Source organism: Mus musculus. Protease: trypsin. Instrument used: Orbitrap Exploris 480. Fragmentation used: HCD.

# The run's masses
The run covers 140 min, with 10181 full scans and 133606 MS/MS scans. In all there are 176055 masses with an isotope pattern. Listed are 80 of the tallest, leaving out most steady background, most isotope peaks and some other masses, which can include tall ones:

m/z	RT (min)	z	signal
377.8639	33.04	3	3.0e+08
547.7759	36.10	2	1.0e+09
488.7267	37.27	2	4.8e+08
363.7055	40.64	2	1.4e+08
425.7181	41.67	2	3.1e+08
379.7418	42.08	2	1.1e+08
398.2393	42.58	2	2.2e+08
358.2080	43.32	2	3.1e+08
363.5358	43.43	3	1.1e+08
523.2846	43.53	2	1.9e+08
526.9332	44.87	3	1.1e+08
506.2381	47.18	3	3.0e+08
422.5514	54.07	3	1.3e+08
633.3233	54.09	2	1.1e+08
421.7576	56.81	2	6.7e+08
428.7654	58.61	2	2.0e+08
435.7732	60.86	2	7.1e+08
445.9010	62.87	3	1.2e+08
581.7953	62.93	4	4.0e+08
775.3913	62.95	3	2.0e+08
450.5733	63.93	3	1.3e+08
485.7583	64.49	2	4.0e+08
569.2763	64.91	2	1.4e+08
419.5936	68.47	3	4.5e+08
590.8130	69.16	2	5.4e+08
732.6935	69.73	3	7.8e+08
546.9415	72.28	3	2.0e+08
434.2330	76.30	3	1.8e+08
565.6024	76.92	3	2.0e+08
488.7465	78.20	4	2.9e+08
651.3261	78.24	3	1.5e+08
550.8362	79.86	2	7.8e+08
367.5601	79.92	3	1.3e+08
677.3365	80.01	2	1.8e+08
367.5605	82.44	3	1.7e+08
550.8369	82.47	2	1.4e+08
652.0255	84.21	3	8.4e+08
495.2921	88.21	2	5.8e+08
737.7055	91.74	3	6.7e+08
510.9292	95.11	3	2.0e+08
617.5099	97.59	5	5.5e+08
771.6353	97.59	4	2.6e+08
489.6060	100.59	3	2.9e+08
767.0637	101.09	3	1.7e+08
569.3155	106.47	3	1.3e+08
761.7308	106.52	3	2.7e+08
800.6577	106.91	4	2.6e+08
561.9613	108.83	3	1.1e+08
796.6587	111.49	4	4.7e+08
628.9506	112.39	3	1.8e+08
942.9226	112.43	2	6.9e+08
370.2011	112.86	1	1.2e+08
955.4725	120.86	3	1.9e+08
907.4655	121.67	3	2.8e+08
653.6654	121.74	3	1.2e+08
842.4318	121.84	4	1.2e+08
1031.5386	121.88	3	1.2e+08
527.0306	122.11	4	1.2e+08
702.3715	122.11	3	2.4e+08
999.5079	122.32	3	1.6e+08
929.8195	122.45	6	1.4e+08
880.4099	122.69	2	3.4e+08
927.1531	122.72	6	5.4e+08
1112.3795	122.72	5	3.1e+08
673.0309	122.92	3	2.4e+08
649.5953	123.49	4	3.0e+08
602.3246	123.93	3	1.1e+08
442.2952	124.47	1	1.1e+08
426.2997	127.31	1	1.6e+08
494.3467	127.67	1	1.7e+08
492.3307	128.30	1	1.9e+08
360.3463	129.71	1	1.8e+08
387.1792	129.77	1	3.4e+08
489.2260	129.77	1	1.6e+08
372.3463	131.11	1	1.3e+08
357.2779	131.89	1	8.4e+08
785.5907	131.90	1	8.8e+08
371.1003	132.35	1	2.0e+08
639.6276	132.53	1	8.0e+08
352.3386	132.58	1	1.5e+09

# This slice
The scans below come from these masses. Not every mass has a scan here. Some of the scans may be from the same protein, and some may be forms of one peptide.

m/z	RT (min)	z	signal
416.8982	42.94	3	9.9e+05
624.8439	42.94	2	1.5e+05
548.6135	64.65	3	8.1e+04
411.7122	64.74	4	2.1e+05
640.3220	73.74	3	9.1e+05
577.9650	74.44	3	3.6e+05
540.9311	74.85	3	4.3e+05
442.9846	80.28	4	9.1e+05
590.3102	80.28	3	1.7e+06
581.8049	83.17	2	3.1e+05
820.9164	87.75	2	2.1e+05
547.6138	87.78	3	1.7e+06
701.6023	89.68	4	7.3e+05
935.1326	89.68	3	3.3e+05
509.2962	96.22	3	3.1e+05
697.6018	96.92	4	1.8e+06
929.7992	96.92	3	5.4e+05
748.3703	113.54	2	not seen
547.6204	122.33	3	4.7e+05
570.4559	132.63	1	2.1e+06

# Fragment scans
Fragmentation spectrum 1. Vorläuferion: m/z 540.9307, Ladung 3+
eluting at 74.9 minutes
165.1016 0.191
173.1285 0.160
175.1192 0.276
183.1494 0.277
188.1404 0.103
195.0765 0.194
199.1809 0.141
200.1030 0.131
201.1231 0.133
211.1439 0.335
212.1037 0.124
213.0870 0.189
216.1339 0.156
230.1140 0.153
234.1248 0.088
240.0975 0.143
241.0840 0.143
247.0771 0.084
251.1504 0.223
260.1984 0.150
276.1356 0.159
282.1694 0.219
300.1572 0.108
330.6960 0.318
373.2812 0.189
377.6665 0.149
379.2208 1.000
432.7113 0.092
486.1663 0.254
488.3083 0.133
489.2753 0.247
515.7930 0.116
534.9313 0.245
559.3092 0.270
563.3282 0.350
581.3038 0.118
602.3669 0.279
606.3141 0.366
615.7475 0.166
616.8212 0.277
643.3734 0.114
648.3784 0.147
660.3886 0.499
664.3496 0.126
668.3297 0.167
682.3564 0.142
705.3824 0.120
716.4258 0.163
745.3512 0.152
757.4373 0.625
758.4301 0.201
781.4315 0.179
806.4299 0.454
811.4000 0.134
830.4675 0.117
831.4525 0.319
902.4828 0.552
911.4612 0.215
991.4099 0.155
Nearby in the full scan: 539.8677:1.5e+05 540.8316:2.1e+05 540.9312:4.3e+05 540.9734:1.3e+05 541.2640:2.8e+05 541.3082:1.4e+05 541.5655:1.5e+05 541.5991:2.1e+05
Top hit: QEMDSKADDLDLLK
Confidence: 99%
Matched peaks: 902.4828 (y8), 831.4525 (y7), 616.8212 (y11++), 559.3092 (y10++), 486.1663 (b4-H2O), 534.9313 (prec-H2O+++), 373.2812 (y3), 615.7475 (b11-H2O++), 716.4258 (y6), 230.1140 (a2), 260.1984 (y2), 241.0840 (b2-NH3), 240.0975 (b2-H2O), 488.3083 (y4), 515.7930 (y9++)

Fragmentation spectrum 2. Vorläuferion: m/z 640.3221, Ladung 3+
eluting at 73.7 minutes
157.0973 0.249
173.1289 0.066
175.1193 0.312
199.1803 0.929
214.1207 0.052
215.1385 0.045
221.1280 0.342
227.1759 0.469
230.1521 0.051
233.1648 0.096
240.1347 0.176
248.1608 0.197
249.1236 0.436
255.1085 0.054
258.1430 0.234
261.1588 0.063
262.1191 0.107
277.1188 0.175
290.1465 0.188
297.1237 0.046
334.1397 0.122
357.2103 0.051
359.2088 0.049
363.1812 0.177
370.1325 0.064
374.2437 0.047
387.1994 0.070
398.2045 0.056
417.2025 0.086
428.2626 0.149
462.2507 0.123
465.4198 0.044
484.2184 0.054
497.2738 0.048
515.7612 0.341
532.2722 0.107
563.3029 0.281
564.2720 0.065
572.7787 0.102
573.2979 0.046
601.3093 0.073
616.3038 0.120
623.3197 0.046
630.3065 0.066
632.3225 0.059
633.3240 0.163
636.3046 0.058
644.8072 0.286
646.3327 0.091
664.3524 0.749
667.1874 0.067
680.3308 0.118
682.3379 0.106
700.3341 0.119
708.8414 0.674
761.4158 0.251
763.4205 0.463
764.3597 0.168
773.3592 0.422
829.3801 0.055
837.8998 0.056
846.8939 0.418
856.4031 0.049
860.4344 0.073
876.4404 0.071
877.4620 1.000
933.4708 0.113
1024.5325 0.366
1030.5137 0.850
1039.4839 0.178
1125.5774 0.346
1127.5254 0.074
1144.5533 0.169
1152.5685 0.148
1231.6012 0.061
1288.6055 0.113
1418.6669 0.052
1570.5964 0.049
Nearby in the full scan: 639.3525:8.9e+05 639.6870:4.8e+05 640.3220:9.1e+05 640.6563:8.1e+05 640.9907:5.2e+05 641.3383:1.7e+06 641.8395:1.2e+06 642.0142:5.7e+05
Top hit: LLFEGAGSNPGDKTLEDR
Confidence: 99%
Matched peaks: 199.1803 (a2), 1030.5137 (y9), 708.8414 (y14++), 227.1759 (b2), 249.1236 (internal-FE-CO), 773.3592 (y15++), 846.8939 (y16++), 515.7612 (y9++), 175.1193 (y1), 644.8072 (y12++), 761.4158 (y6), 290.1465 (y2), 277.1188 (internal-FE), 1144.5533 (y10), 764.3597 (y15-H2O++), 633.3240 (y5), 334.1397 (internal-FEG), 616.3038 (y11++), 700.3341 (y14-NH3++), 680.3308 (y13++), 933.4708 (y8), 1288.6055 (y12), 532.2722 (y4), 572.7787 (y10++), 233.1648 (internal-LF-CO), 1127.5254 (y10-NH3), 876.4404 (y7), 564.2720 (y10-NH3++), 261.1588 (internal-LF), 1231.6012 (y11), 636.3046 (y12-NH3++), 398.2045 (internal-PGDK), 837.8998 (y16-H2O++), 230.1521 (internal-KT), 374.2437 (b3), 215.1385 (internal-TL)

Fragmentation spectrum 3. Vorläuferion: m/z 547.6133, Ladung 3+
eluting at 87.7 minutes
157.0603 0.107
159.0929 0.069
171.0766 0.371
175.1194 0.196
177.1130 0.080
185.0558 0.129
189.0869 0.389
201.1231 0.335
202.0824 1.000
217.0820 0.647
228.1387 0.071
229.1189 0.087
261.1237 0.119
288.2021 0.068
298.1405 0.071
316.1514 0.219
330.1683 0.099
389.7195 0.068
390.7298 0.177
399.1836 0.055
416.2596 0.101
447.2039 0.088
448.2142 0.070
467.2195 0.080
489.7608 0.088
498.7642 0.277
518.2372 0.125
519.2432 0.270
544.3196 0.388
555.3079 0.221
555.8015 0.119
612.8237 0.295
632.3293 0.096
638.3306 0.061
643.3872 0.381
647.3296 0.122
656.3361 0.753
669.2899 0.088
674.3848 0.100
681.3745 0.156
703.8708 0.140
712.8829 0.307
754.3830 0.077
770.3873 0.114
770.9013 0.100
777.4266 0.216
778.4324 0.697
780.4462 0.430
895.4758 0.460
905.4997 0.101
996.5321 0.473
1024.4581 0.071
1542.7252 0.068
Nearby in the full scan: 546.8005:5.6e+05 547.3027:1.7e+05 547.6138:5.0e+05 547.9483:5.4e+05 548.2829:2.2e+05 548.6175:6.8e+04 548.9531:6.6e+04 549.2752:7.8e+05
Top hit: TDLSDLTDHVQQLR
Confidence: 99%
Matched peaks: 656.3361 (y11++), 217.0820 (b2), 996.5321 (y8), 895.4758 (y7), 780.4462 (y6), 189.0869 (a2), 544.3196 (y4), 643.3872 (y5), 201.1231 (internal-LS), 712.8829 (y12++), 612.8237 (y10++), 498.7642 (y8++), 555.3079 (y9++), 316.1514 (internal-DLS), 175.1194 (y1), 390.7298 (y6++), 703.8708 (y12-H2O++), 647.3296 (y11-H2O++), 770.3873 (y13++), 416.2596 (y3), 330.1683 (b3), 489.7608 (y8-H2O++), 229.1189 (internal-DL), 298.1405 (internal-DLS-H2O), 288.2021 (y2), 399.1836 (b4-H2O)

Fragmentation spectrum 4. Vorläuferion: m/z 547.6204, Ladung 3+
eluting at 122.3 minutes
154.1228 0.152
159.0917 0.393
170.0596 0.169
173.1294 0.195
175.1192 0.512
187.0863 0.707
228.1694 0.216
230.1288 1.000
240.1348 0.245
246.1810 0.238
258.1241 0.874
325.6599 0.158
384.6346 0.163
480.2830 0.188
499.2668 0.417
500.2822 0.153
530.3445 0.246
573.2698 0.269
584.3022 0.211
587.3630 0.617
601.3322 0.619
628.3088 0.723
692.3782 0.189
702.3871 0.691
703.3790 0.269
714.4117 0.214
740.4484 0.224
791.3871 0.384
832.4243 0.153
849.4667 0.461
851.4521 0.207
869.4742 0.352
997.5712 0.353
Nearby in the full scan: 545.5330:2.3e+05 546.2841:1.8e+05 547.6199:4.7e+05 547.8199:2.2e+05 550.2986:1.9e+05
Top hit: AWAWEKEFISFVK
Confidence: 99%
Matched peaks: 230.1288 (a2), 258.1241 (b2), 159.0917 (imm. W), 997.5712 (y8), 869.4742 (y7), 573.2698 (internal-WEKE), 246.1810 (y2), 228.1694 (y2-H2O), 692.3782 (y11++), 480.2830 (y4)

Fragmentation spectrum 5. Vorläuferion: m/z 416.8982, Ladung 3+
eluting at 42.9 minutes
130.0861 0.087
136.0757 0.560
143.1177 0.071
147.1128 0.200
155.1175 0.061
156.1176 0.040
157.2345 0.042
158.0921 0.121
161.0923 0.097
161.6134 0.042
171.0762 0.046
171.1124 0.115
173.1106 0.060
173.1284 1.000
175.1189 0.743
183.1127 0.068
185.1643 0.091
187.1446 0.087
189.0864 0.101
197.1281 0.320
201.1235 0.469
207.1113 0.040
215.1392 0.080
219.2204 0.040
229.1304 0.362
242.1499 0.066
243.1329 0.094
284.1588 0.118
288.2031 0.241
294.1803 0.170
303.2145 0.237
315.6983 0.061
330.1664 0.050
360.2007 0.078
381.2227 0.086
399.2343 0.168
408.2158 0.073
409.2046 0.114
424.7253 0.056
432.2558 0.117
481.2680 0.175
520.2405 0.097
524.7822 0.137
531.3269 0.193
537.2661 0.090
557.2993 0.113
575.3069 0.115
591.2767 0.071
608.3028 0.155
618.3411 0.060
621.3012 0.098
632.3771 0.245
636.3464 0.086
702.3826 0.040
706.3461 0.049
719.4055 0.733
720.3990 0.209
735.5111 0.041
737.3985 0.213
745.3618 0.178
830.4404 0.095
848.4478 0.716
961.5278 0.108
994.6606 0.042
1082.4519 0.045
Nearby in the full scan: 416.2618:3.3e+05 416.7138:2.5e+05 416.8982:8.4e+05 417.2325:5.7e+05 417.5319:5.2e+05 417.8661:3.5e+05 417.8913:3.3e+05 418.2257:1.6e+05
Top hit: VTSLESTVEKR
Confidence: 99%
Matched peaks: 173.1284 (a2), 175.1189 (y1), 719.4055 (y6), 848.4478 (y7), 201.1235 (b2), 632.3771 (y5), 303.2145 (y2), 531.3269 (y4), 481.2680 (y8++), 524.7822 (y9++), 158.0921 (y1-NH3), 432.2558 (y3), 575.3069 (y10++), 961.5278 (y8), 189.0864 (internal-TS), 161.0923 (internal-TS-CO), 830.4404 (y7-H2O), 243.1329 (internal-LE), 215.1392 (internal-LE-CO), 360.2007 (y6++), 183.1127 (b2-H2O), 424.7253 (y7++), 330.1664 (internal-SLE), 171.0762 (internal-TS-H2O), 702.3826 (y6-NH3)

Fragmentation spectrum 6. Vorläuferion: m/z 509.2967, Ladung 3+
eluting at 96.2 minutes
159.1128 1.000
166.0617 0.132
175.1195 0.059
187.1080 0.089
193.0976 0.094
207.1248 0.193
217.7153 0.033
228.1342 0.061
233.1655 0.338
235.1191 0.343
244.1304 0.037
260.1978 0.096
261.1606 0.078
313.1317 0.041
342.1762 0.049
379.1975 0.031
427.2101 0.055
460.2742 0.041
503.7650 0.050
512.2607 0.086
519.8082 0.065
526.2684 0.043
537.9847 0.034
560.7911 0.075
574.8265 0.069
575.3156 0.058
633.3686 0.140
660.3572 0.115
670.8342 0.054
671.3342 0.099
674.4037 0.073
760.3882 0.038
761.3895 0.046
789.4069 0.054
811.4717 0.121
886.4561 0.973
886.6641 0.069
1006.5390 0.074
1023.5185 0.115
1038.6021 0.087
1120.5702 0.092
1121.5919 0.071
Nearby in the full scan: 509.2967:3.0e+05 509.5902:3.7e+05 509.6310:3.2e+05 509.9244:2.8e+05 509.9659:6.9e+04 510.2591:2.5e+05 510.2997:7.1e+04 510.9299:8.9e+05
Top hit: FLVQNIHTLAELK
Confidence: 99%
Matched peaks: 233.1655 (a2), 633.3686 (y11++), 811.4717 (y7), 260.1978 (y2), 1038.6021 (y9), 261.1606 (b2), 674.4037 (y6), 574.8265 (y10-H2O++), 519.8082 (y9++), 575.3156 (y10-NH3++), 342.1762 (internal-VQN), 460.2742 (y4)
Probable second peptide in the scan: SVGYPHPEWIWR/3 at m/z 509.59, with 175.1195 (y1), 187.1080 (b2), 244.1304 (b3), 789.4069 (y5), 886.4561 (y6), 1023.5185 (y7), 1120.5702 (y8)

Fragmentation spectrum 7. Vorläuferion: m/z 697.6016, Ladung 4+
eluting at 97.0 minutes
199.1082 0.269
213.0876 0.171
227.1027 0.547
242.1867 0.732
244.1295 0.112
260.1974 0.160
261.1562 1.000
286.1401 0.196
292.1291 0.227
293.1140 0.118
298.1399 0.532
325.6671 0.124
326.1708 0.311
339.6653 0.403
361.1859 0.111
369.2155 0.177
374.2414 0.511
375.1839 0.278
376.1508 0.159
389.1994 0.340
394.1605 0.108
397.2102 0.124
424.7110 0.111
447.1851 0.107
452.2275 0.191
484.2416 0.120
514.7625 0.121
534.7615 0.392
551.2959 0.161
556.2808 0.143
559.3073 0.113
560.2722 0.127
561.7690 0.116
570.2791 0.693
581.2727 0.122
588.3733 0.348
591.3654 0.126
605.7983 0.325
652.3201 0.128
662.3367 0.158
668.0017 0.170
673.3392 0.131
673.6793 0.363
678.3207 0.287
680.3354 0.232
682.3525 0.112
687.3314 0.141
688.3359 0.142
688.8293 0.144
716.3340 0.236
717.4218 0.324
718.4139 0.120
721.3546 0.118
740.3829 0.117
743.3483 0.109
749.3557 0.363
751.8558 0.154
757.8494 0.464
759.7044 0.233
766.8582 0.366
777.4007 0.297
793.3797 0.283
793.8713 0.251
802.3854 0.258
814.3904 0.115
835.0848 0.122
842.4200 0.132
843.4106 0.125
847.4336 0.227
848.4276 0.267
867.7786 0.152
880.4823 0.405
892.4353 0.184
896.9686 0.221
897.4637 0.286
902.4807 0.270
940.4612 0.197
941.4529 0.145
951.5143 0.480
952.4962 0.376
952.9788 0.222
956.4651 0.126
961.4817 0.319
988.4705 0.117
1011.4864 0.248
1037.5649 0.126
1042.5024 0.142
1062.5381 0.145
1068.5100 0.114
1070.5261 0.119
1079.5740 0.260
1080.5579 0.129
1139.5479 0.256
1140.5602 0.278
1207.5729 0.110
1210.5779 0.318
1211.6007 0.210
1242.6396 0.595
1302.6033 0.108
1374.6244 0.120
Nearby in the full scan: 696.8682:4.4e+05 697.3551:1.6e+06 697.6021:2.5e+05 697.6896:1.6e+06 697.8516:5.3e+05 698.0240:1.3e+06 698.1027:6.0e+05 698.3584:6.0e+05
Compared with scan 1, this peptide measures about 1166.61 Da heavier. The peaks in common include that scan's y2, y8 and y10++.
Top hit: GEVLIHQVQYQEMDSKADDLDLLK
Confidence: 90%
Matched peaks: 242.1867 (y2-H2O), 1242.6396 (y21-H2O++), 902.4807 (y8), 802.3854 (y14-NH3++), 286.1401 (b3), 892.4353 (y15++), 260.1974 (y2), 867.7786 (y22+++), 673.3392 (y12-H2O++), 956.4651 (y16++), 843.4106 (b22+++), 559.3073 (y10++), 682.3525 (y12++)
Probable second peptide in the scan: APEVSQHVYQAYETILKN/3 at m/z 697.36, with 261.1562 (y2), 298.1399 (b3), 374.2414 (y3), 397.2102 (b4), 484.2416 (b5), 588.3733 (y5), 749.3557 (b7), 848.4276 (b8), 880.4823 (y7), 951.5143 (y8), 1011.4864 (b9), 1079.5740 (y9), 1139.5479 (b10)

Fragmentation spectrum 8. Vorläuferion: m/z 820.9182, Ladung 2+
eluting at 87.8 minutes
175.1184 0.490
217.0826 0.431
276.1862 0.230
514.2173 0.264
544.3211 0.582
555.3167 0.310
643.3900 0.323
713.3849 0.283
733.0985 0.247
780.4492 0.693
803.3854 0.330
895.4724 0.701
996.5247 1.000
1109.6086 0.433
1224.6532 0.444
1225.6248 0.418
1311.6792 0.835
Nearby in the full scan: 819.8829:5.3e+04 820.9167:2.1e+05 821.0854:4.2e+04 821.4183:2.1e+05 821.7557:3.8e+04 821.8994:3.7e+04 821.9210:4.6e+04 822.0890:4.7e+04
Same neutral mass as scan 3, in a different charge state and at about the same time. Recurring here: scan 3's b2, y1, y4, y5, y6, y7 and y8.
Top hit: TDLSDLTDHVQQLR
Confidence: 99%
Matched peaks: 996.5247 (y8), 1311.6792 (y11), 895.4724 (y7), 780.4492 (y6), 544.3211 (y4), 175.1184 (y1), 1109.6086 (y9), 217.0826 (b2), 643.3900 (y5), 514.2173 (b5-H2O)

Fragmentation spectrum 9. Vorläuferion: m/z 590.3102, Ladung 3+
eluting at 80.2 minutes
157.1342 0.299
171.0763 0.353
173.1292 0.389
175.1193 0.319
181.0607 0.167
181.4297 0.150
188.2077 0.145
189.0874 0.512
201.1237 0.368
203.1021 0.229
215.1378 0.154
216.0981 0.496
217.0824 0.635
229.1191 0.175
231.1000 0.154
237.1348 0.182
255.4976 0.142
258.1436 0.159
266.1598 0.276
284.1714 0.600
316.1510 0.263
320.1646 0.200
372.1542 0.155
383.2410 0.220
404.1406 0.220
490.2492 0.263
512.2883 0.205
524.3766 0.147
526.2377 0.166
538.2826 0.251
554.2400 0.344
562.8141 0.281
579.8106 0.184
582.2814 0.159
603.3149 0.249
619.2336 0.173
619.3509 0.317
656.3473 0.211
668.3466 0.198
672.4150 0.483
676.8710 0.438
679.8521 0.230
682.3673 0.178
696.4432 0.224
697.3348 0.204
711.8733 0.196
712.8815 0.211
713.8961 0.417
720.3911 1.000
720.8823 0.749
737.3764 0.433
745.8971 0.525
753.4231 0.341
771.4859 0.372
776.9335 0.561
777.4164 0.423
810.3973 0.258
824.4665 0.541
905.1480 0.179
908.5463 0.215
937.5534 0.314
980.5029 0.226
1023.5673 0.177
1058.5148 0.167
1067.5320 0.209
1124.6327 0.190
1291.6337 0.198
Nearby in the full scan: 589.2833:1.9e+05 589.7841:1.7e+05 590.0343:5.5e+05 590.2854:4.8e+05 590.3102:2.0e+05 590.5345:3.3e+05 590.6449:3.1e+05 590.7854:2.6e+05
Compared with scan 8, the neutral mass is about 128.09 Da heavier. Shared peaks include that scan's b2. Moved by the same mass: that scan's y4 to 672.4150 (y5 here), y5 to 771.4859 (y6 here), y6 to 908.5463 (y7 here), y7 to 1023.5673 (y8 here), y8 to 1124.6327 (y9 here).
Top hit: TDLSDLTDHVQQLRK
Confidence: 99%
Matched peaks: 720.3911 (y12++), 217.0824 (b2), 776.9335 (y13++), 189.0874 (a2), 672.4150 (y5), 676.8710 (y11++), 771.4859 (y6), 619.3509 (y10++), 562.8141 (y9++), 316.1510 (internal-DLS), 908.5463 (y7), 512.2883 (y8++), 668.3466 (y11-NH3++), 711.8733 (y12-NH3++), 1124.6327 (y9), 1023.5673 (y8)

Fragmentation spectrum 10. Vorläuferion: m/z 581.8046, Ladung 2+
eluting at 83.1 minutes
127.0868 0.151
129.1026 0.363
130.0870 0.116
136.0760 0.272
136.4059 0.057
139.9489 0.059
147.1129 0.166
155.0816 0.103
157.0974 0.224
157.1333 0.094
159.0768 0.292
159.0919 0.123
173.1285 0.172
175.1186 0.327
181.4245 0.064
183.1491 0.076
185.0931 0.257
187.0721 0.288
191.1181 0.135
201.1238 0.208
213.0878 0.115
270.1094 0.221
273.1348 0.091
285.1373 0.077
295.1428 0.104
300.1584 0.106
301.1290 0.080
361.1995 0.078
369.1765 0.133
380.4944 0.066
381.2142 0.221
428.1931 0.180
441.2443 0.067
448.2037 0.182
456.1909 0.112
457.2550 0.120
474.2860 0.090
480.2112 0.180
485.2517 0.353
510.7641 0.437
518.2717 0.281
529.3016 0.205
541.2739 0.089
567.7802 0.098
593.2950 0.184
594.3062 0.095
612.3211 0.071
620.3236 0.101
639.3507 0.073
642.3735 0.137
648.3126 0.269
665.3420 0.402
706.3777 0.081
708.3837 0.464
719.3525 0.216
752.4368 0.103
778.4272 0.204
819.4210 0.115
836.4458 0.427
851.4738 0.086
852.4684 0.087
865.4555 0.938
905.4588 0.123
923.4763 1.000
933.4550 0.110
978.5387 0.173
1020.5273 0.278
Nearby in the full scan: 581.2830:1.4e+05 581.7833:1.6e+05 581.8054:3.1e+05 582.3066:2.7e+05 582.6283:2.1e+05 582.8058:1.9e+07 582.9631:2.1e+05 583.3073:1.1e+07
Top hit: AAPSQSFLWR
Confidence: 99%
Matched peaks: 923.4763 (y7), 708.3837 (y5), 510.7641 (y8++), 836.4458 (y6), 175.1186 (y1), 1020.5273 (y8), 905.4588 (y7-H2O), 159.0919 (imm. W), 457.2550 (y3-NH3), 819.4210 (y6-NH3), 474.2860 (y3), 361.1995 (y2)
Probable second peptide in the scan: GPDWILGEM[+15.9949]K/2 at m/z 581.28, with 147.1129 (y1), 155.0816 (b2), 270.1094 (b3), 456.1909 (b4), 480.2112 (y4), 593.2950 (y5), 706.3777 (y6)

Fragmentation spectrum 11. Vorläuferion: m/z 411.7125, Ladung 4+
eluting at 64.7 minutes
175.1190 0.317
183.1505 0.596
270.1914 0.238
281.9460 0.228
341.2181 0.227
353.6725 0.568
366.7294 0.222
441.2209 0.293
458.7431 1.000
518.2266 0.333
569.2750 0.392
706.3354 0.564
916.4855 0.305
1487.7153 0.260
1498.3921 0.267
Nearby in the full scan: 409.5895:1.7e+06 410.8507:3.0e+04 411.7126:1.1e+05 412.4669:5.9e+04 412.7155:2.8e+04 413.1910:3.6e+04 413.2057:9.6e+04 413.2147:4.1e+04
Top hit: ESFPGPIPLHQHER
Confidence: 90%
Matched peaks: 458.7431 (y7++), 353.6725 (y5++), 706.3354 (y5), 569.2750 (y4), 518.2266 (b5), 175.1190 (y1), 916.4855 (y7), 441.2209 (y3)

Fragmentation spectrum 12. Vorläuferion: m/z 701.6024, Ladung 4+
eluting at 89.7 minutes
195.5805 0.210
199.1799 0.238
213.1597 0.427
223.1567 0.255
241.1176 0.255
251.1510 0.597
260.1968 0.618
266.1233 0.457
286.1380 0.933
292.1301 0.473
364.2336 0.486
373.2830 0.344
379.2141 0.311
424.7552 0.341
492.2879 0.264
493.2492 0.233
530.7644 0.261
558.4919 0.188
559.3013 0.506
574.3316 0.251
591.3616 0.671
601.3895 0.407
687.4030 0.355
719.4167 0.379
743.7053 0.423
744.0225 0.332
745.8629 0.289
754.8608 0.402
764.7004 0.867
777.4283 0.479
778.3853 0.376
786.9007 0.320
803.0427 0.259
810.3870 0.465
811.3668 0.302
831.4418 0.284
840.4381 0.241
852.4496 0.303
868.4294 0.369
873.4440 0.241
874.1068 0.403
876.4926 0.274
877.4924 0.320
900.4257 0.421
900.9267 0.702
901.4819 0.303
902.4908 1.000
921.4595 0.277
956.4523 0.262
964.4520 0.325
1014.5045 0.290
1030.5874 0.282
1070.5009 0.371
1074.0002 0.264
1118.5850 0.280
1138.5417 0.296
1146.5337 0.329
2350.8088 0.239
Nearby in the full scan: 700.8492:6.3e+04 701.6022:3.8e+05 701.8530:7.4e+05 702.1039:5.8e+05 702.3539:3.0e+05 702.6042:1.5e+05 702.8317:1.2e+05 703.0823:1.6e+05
Relative to scan 7, the neutral mass is about 16.00 Da heavier. Shared peaks include scan 7's b3, y2, y8 and y10++. Moved by the same mass, divided by the ion's charge: scan 7's y15++ to 900.4257, y16++ to 964.4520.
Top hit: GEVLIHQVQYQEM[+15.9949]DSKADDLDLLK
Confidence: 99%
Matched peaks: 902.4908 (y8), 286.1380 (b3), 764.7004 (y19+++), 900.9267 (y15++ 13C), 260.1968 (y2), 559.3013 (y10++), 364.2336 (internal-LIH), 777.4283 (b7), 810.3870 (y14-NH3++), 900.4257 (y15++), 601.3895 (y5), 754.8608 (y13++), 373.2830 (y3), 1146.5337 (y19++), 964.4520 (y16++), 745.8629 (y13-H2O++), 831.4418 (y7), 1030.5874 (y9), 876.4926 (b8), 493.2492 (internal-HQVQ)

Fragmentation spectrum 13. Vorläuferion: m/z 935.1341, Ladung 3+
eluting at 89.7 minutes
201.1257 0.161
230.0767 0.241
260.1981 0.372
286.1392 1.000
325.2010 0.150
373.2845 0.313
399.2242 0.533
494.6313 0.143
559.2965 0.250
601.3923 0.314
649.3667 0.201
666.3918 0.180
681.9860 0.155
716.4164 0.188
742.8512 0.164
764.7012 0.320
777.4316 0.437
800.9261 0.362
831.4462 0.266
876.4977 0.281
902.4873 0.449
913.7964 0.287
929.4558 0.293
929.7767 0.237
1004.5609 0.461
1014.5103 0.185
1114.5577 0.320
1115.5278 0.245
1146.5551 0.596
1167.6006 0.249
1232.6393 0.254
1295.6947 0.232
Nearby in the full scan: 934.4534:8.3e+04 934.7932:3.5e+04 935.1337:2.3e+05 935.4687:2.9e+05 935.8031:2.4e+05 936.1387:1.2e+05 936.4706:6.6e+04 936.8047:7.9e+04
The same neutral mass as scan 12, at another charge and at about the same time. Recurring here: that scan's b7, b8, y2, y3, y5, y7, y8 and y19++.
Top hit: GEVLIHQVQYQEM[+15.9949]DSKADDLDLLK
Confidence: 99%
Matched peaks: 286.1392 (b3), 1146.5551 (y19++), 399.2242 (b4), 1004.5609 (b9), 902.4873 (y8), 777.4316 (b7), 260.1981 (y2), 601.3923 (y5), 373.2845 (y3), 929.4558 (prec-NH3+++), 913.7964 (prec-CH4SO+++), 876.4977 (b8), 831.4462 (y7), 1232.6393 (y11), 1167.6006 (b10), 1295.6947 (b11), 649.3667 (b6), 716.4164 (y6)

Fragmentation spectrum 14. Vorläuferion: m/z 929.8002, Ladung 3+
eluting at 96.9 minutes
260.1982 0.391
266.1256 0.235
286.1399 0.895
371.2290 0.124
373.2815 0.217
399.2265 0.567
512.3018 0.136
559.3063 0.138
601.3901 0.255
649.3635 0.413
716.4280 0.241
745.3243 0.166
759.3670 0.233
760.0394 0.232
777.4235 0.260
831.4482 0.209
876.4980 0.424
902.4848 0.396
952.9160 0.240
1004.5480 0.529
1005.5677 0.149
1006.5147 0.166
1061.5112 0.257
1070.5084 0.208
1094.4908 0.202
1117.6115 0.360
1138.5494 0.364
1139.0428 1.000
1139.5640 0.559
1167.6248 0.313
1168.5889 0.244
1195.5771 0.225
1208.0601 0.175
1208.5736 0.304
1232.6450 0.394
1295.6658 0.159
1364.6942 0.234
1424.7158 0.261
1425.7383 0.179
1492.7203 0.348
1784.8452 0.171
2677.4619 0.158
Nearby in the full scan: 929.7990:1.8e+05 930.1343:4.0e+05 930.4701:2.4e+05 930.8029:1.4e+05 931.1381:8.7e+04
Same neutral mass as scan 7, in a different charge state and at about the same time. Shared peaks include scan 7's b3, y2, y8 and y10++.
Top hit: GEVLIHQVQYQEMDSKADDLDLLK
Confidence: 99%
Matched peaks: 286.1399 (b3), 399.2265 (b4), 1004.5480 (b9), 876.4980 (b8), 649.3635 (b6), 902.4848 (y8), 1232.6450 (y11), 260.1982 (y2), 1138.5494 (y19++), 1117.6115 (y10), 1492.7203 (y13), 1167.6248 (b10), 1424.7158 (b12), 777.4235 (b7), 1061.5112 (y18-NH3++), 601.3901 (y5), 716.4280 (y6), 266.1256 (internal-HQ), 373.2815 (y3), 831.4482 (y7), 1208.0601 (b21++), 1295.6658 (b11), 559.3063 (y10++), 512.3018 (b5), 371.2290 (a4)

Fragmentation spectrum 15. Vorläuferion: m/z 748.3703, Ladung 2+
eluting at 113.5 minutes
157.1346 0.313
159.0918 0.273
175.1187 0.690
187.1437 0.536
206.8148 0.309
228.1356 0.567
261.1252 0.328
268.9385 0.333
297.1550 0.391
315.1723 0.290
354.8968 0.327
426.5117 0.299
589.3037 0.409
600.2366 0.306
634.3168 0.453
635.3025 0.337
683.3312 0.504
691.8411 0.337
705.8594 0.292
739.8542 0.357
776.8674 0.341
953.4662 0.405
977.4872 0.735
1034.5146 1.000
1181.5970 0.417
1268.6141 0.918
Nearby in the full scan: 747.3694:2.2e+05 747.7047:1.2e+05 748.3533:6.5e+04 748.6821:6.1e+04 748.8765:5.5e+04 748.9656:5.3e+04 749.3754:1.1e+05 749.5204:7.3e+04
Top hit: INSFGTELSKEDR
Confidence: 95%
Matched peaks: 1034.5146 (y9), 1268.6141 (y11), 977.4872 (y8), 175.1187 (y1), 228.1356 (b2), 683.3312 (y12-NH3++), 634.3168 (y5), 1181.5970 (y10), 297.1550 (b3-H2O), 739.8542 (prec-NH3++), 691.8411 (y12++), 315.1723 (b3)

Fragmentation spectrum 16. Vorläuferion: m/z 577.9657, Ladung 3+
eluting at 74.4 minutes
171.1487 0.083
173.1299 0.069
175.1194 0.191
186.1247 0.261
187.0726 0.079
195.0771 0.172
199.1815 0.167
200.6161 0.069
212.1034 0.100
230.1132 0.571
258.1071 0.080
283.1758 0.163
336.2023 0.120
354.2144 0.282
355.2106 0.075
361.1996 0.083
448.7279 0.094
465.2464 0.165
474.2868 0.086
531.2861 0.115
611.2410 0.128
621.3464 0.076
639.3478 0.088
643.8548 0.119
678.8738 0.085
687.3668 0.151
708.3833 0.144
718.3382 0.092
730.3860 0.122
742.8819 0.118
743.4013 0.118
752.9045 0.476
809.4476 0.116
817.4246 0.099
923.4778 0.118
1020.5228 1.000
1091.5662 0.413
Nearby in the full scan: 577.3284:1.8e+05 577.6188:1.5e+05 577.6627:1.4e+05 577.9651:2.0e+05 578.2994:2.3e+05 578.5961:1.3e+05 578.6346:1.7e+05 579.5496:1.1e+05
Top hit: TQEPGKAPSQSFLWR
Confidence: 99%
Matched peaks: 1020.5228 (y8), 230.1132 (b2), 1091.5662 (y9), 354.2144 (internal-PGKA), 186.1247 (internal-GK), 175.1194 (y1), 283.1758 (internal-PGK), 687.3668 (y12++), 708.3833 (y5), 742.8819 (y13-H2O++), 923.4778 (y7), 212.1034 (b2-H2O), 448.7279 (b9++), 474.2868 (y3), 361.1996 (y2), 258.1071 (internal-QE), 621.3464 (y4)

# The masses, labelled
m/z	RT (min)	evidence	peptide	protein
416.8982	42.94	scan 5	VTSLESTVEKR	Clec10a
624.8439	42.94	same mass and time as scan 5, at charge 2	VTSLESTVEKR	Clec10a
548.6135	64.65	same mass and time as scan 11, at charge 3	ESFPGPIPLHQHER	Zeb2
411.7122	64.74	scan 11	ESFPGPIPLHQHER	Zeb2
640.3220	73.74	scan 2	LLFEGAGSNPGDKTLEDR	Atp6v0d1
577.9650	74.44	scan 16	TQEPGKAPSQSFLWR	Clec10a
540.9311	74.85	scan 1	QEMDSKADDLDLLK	Cd163
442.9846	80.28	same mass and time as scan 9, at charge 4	TDLSDLTDHVQQLRK	Clec10a
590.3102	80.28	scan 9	TDLSDLTDHVQQLRK	Clec10a
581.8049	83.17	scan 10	AAPSQSFLWR	a variant or close relative of Clec10a
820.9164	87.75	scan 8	TDLSDLTDHVQQLR	Clec10a
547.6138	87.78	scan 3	TDLSDLTDHVQQLR	Clec10a
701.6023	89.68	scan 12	GEVLIHQVQYQEM[+15.9949]DSKADDLDLLK	Cd163
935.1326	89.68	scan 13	GEVLIHQVQYQEM[+15.9949]DSKADDLDLLK	Cd163
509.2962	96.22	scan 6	FLVQNIHTLAELK	Brix1
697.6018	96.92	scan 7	GEVLIHQVQYQEMDSKADDLDLLK	Cd163
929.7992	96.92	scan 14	GEVLIHQVQYQEMDSKADDLDLLK	Cd163
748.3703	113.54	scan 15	INSFGTELSKEDR	Atp6v0d1 (or a close relative)
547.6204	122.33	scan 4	AWAWEKEFISFVK	Npc1
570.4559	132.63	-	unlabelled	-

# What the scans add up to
- Scans 1, 7, 12, 13 and 14: 2 peptides of Scavenger receptor cysteine-rich type 1 protein M130 (Cd163, Q2VLH6). These scans cover residues 1082-1105 of its 1121 residues.
- Scans 2 and 15: 2 peptides of V-type proton ATPase subunit d 1 (Atp6v0d1, P51863). These scans cover residues 225-237 and 276-293 of its 351 residues. 1 of the peptides could also come from a close relative.
- Scans 3, 5, 8, 9, 10 and 16: 5 peptides of C-type lectin domain family 10 member A (Clec10a, P49300) or of its close relatives.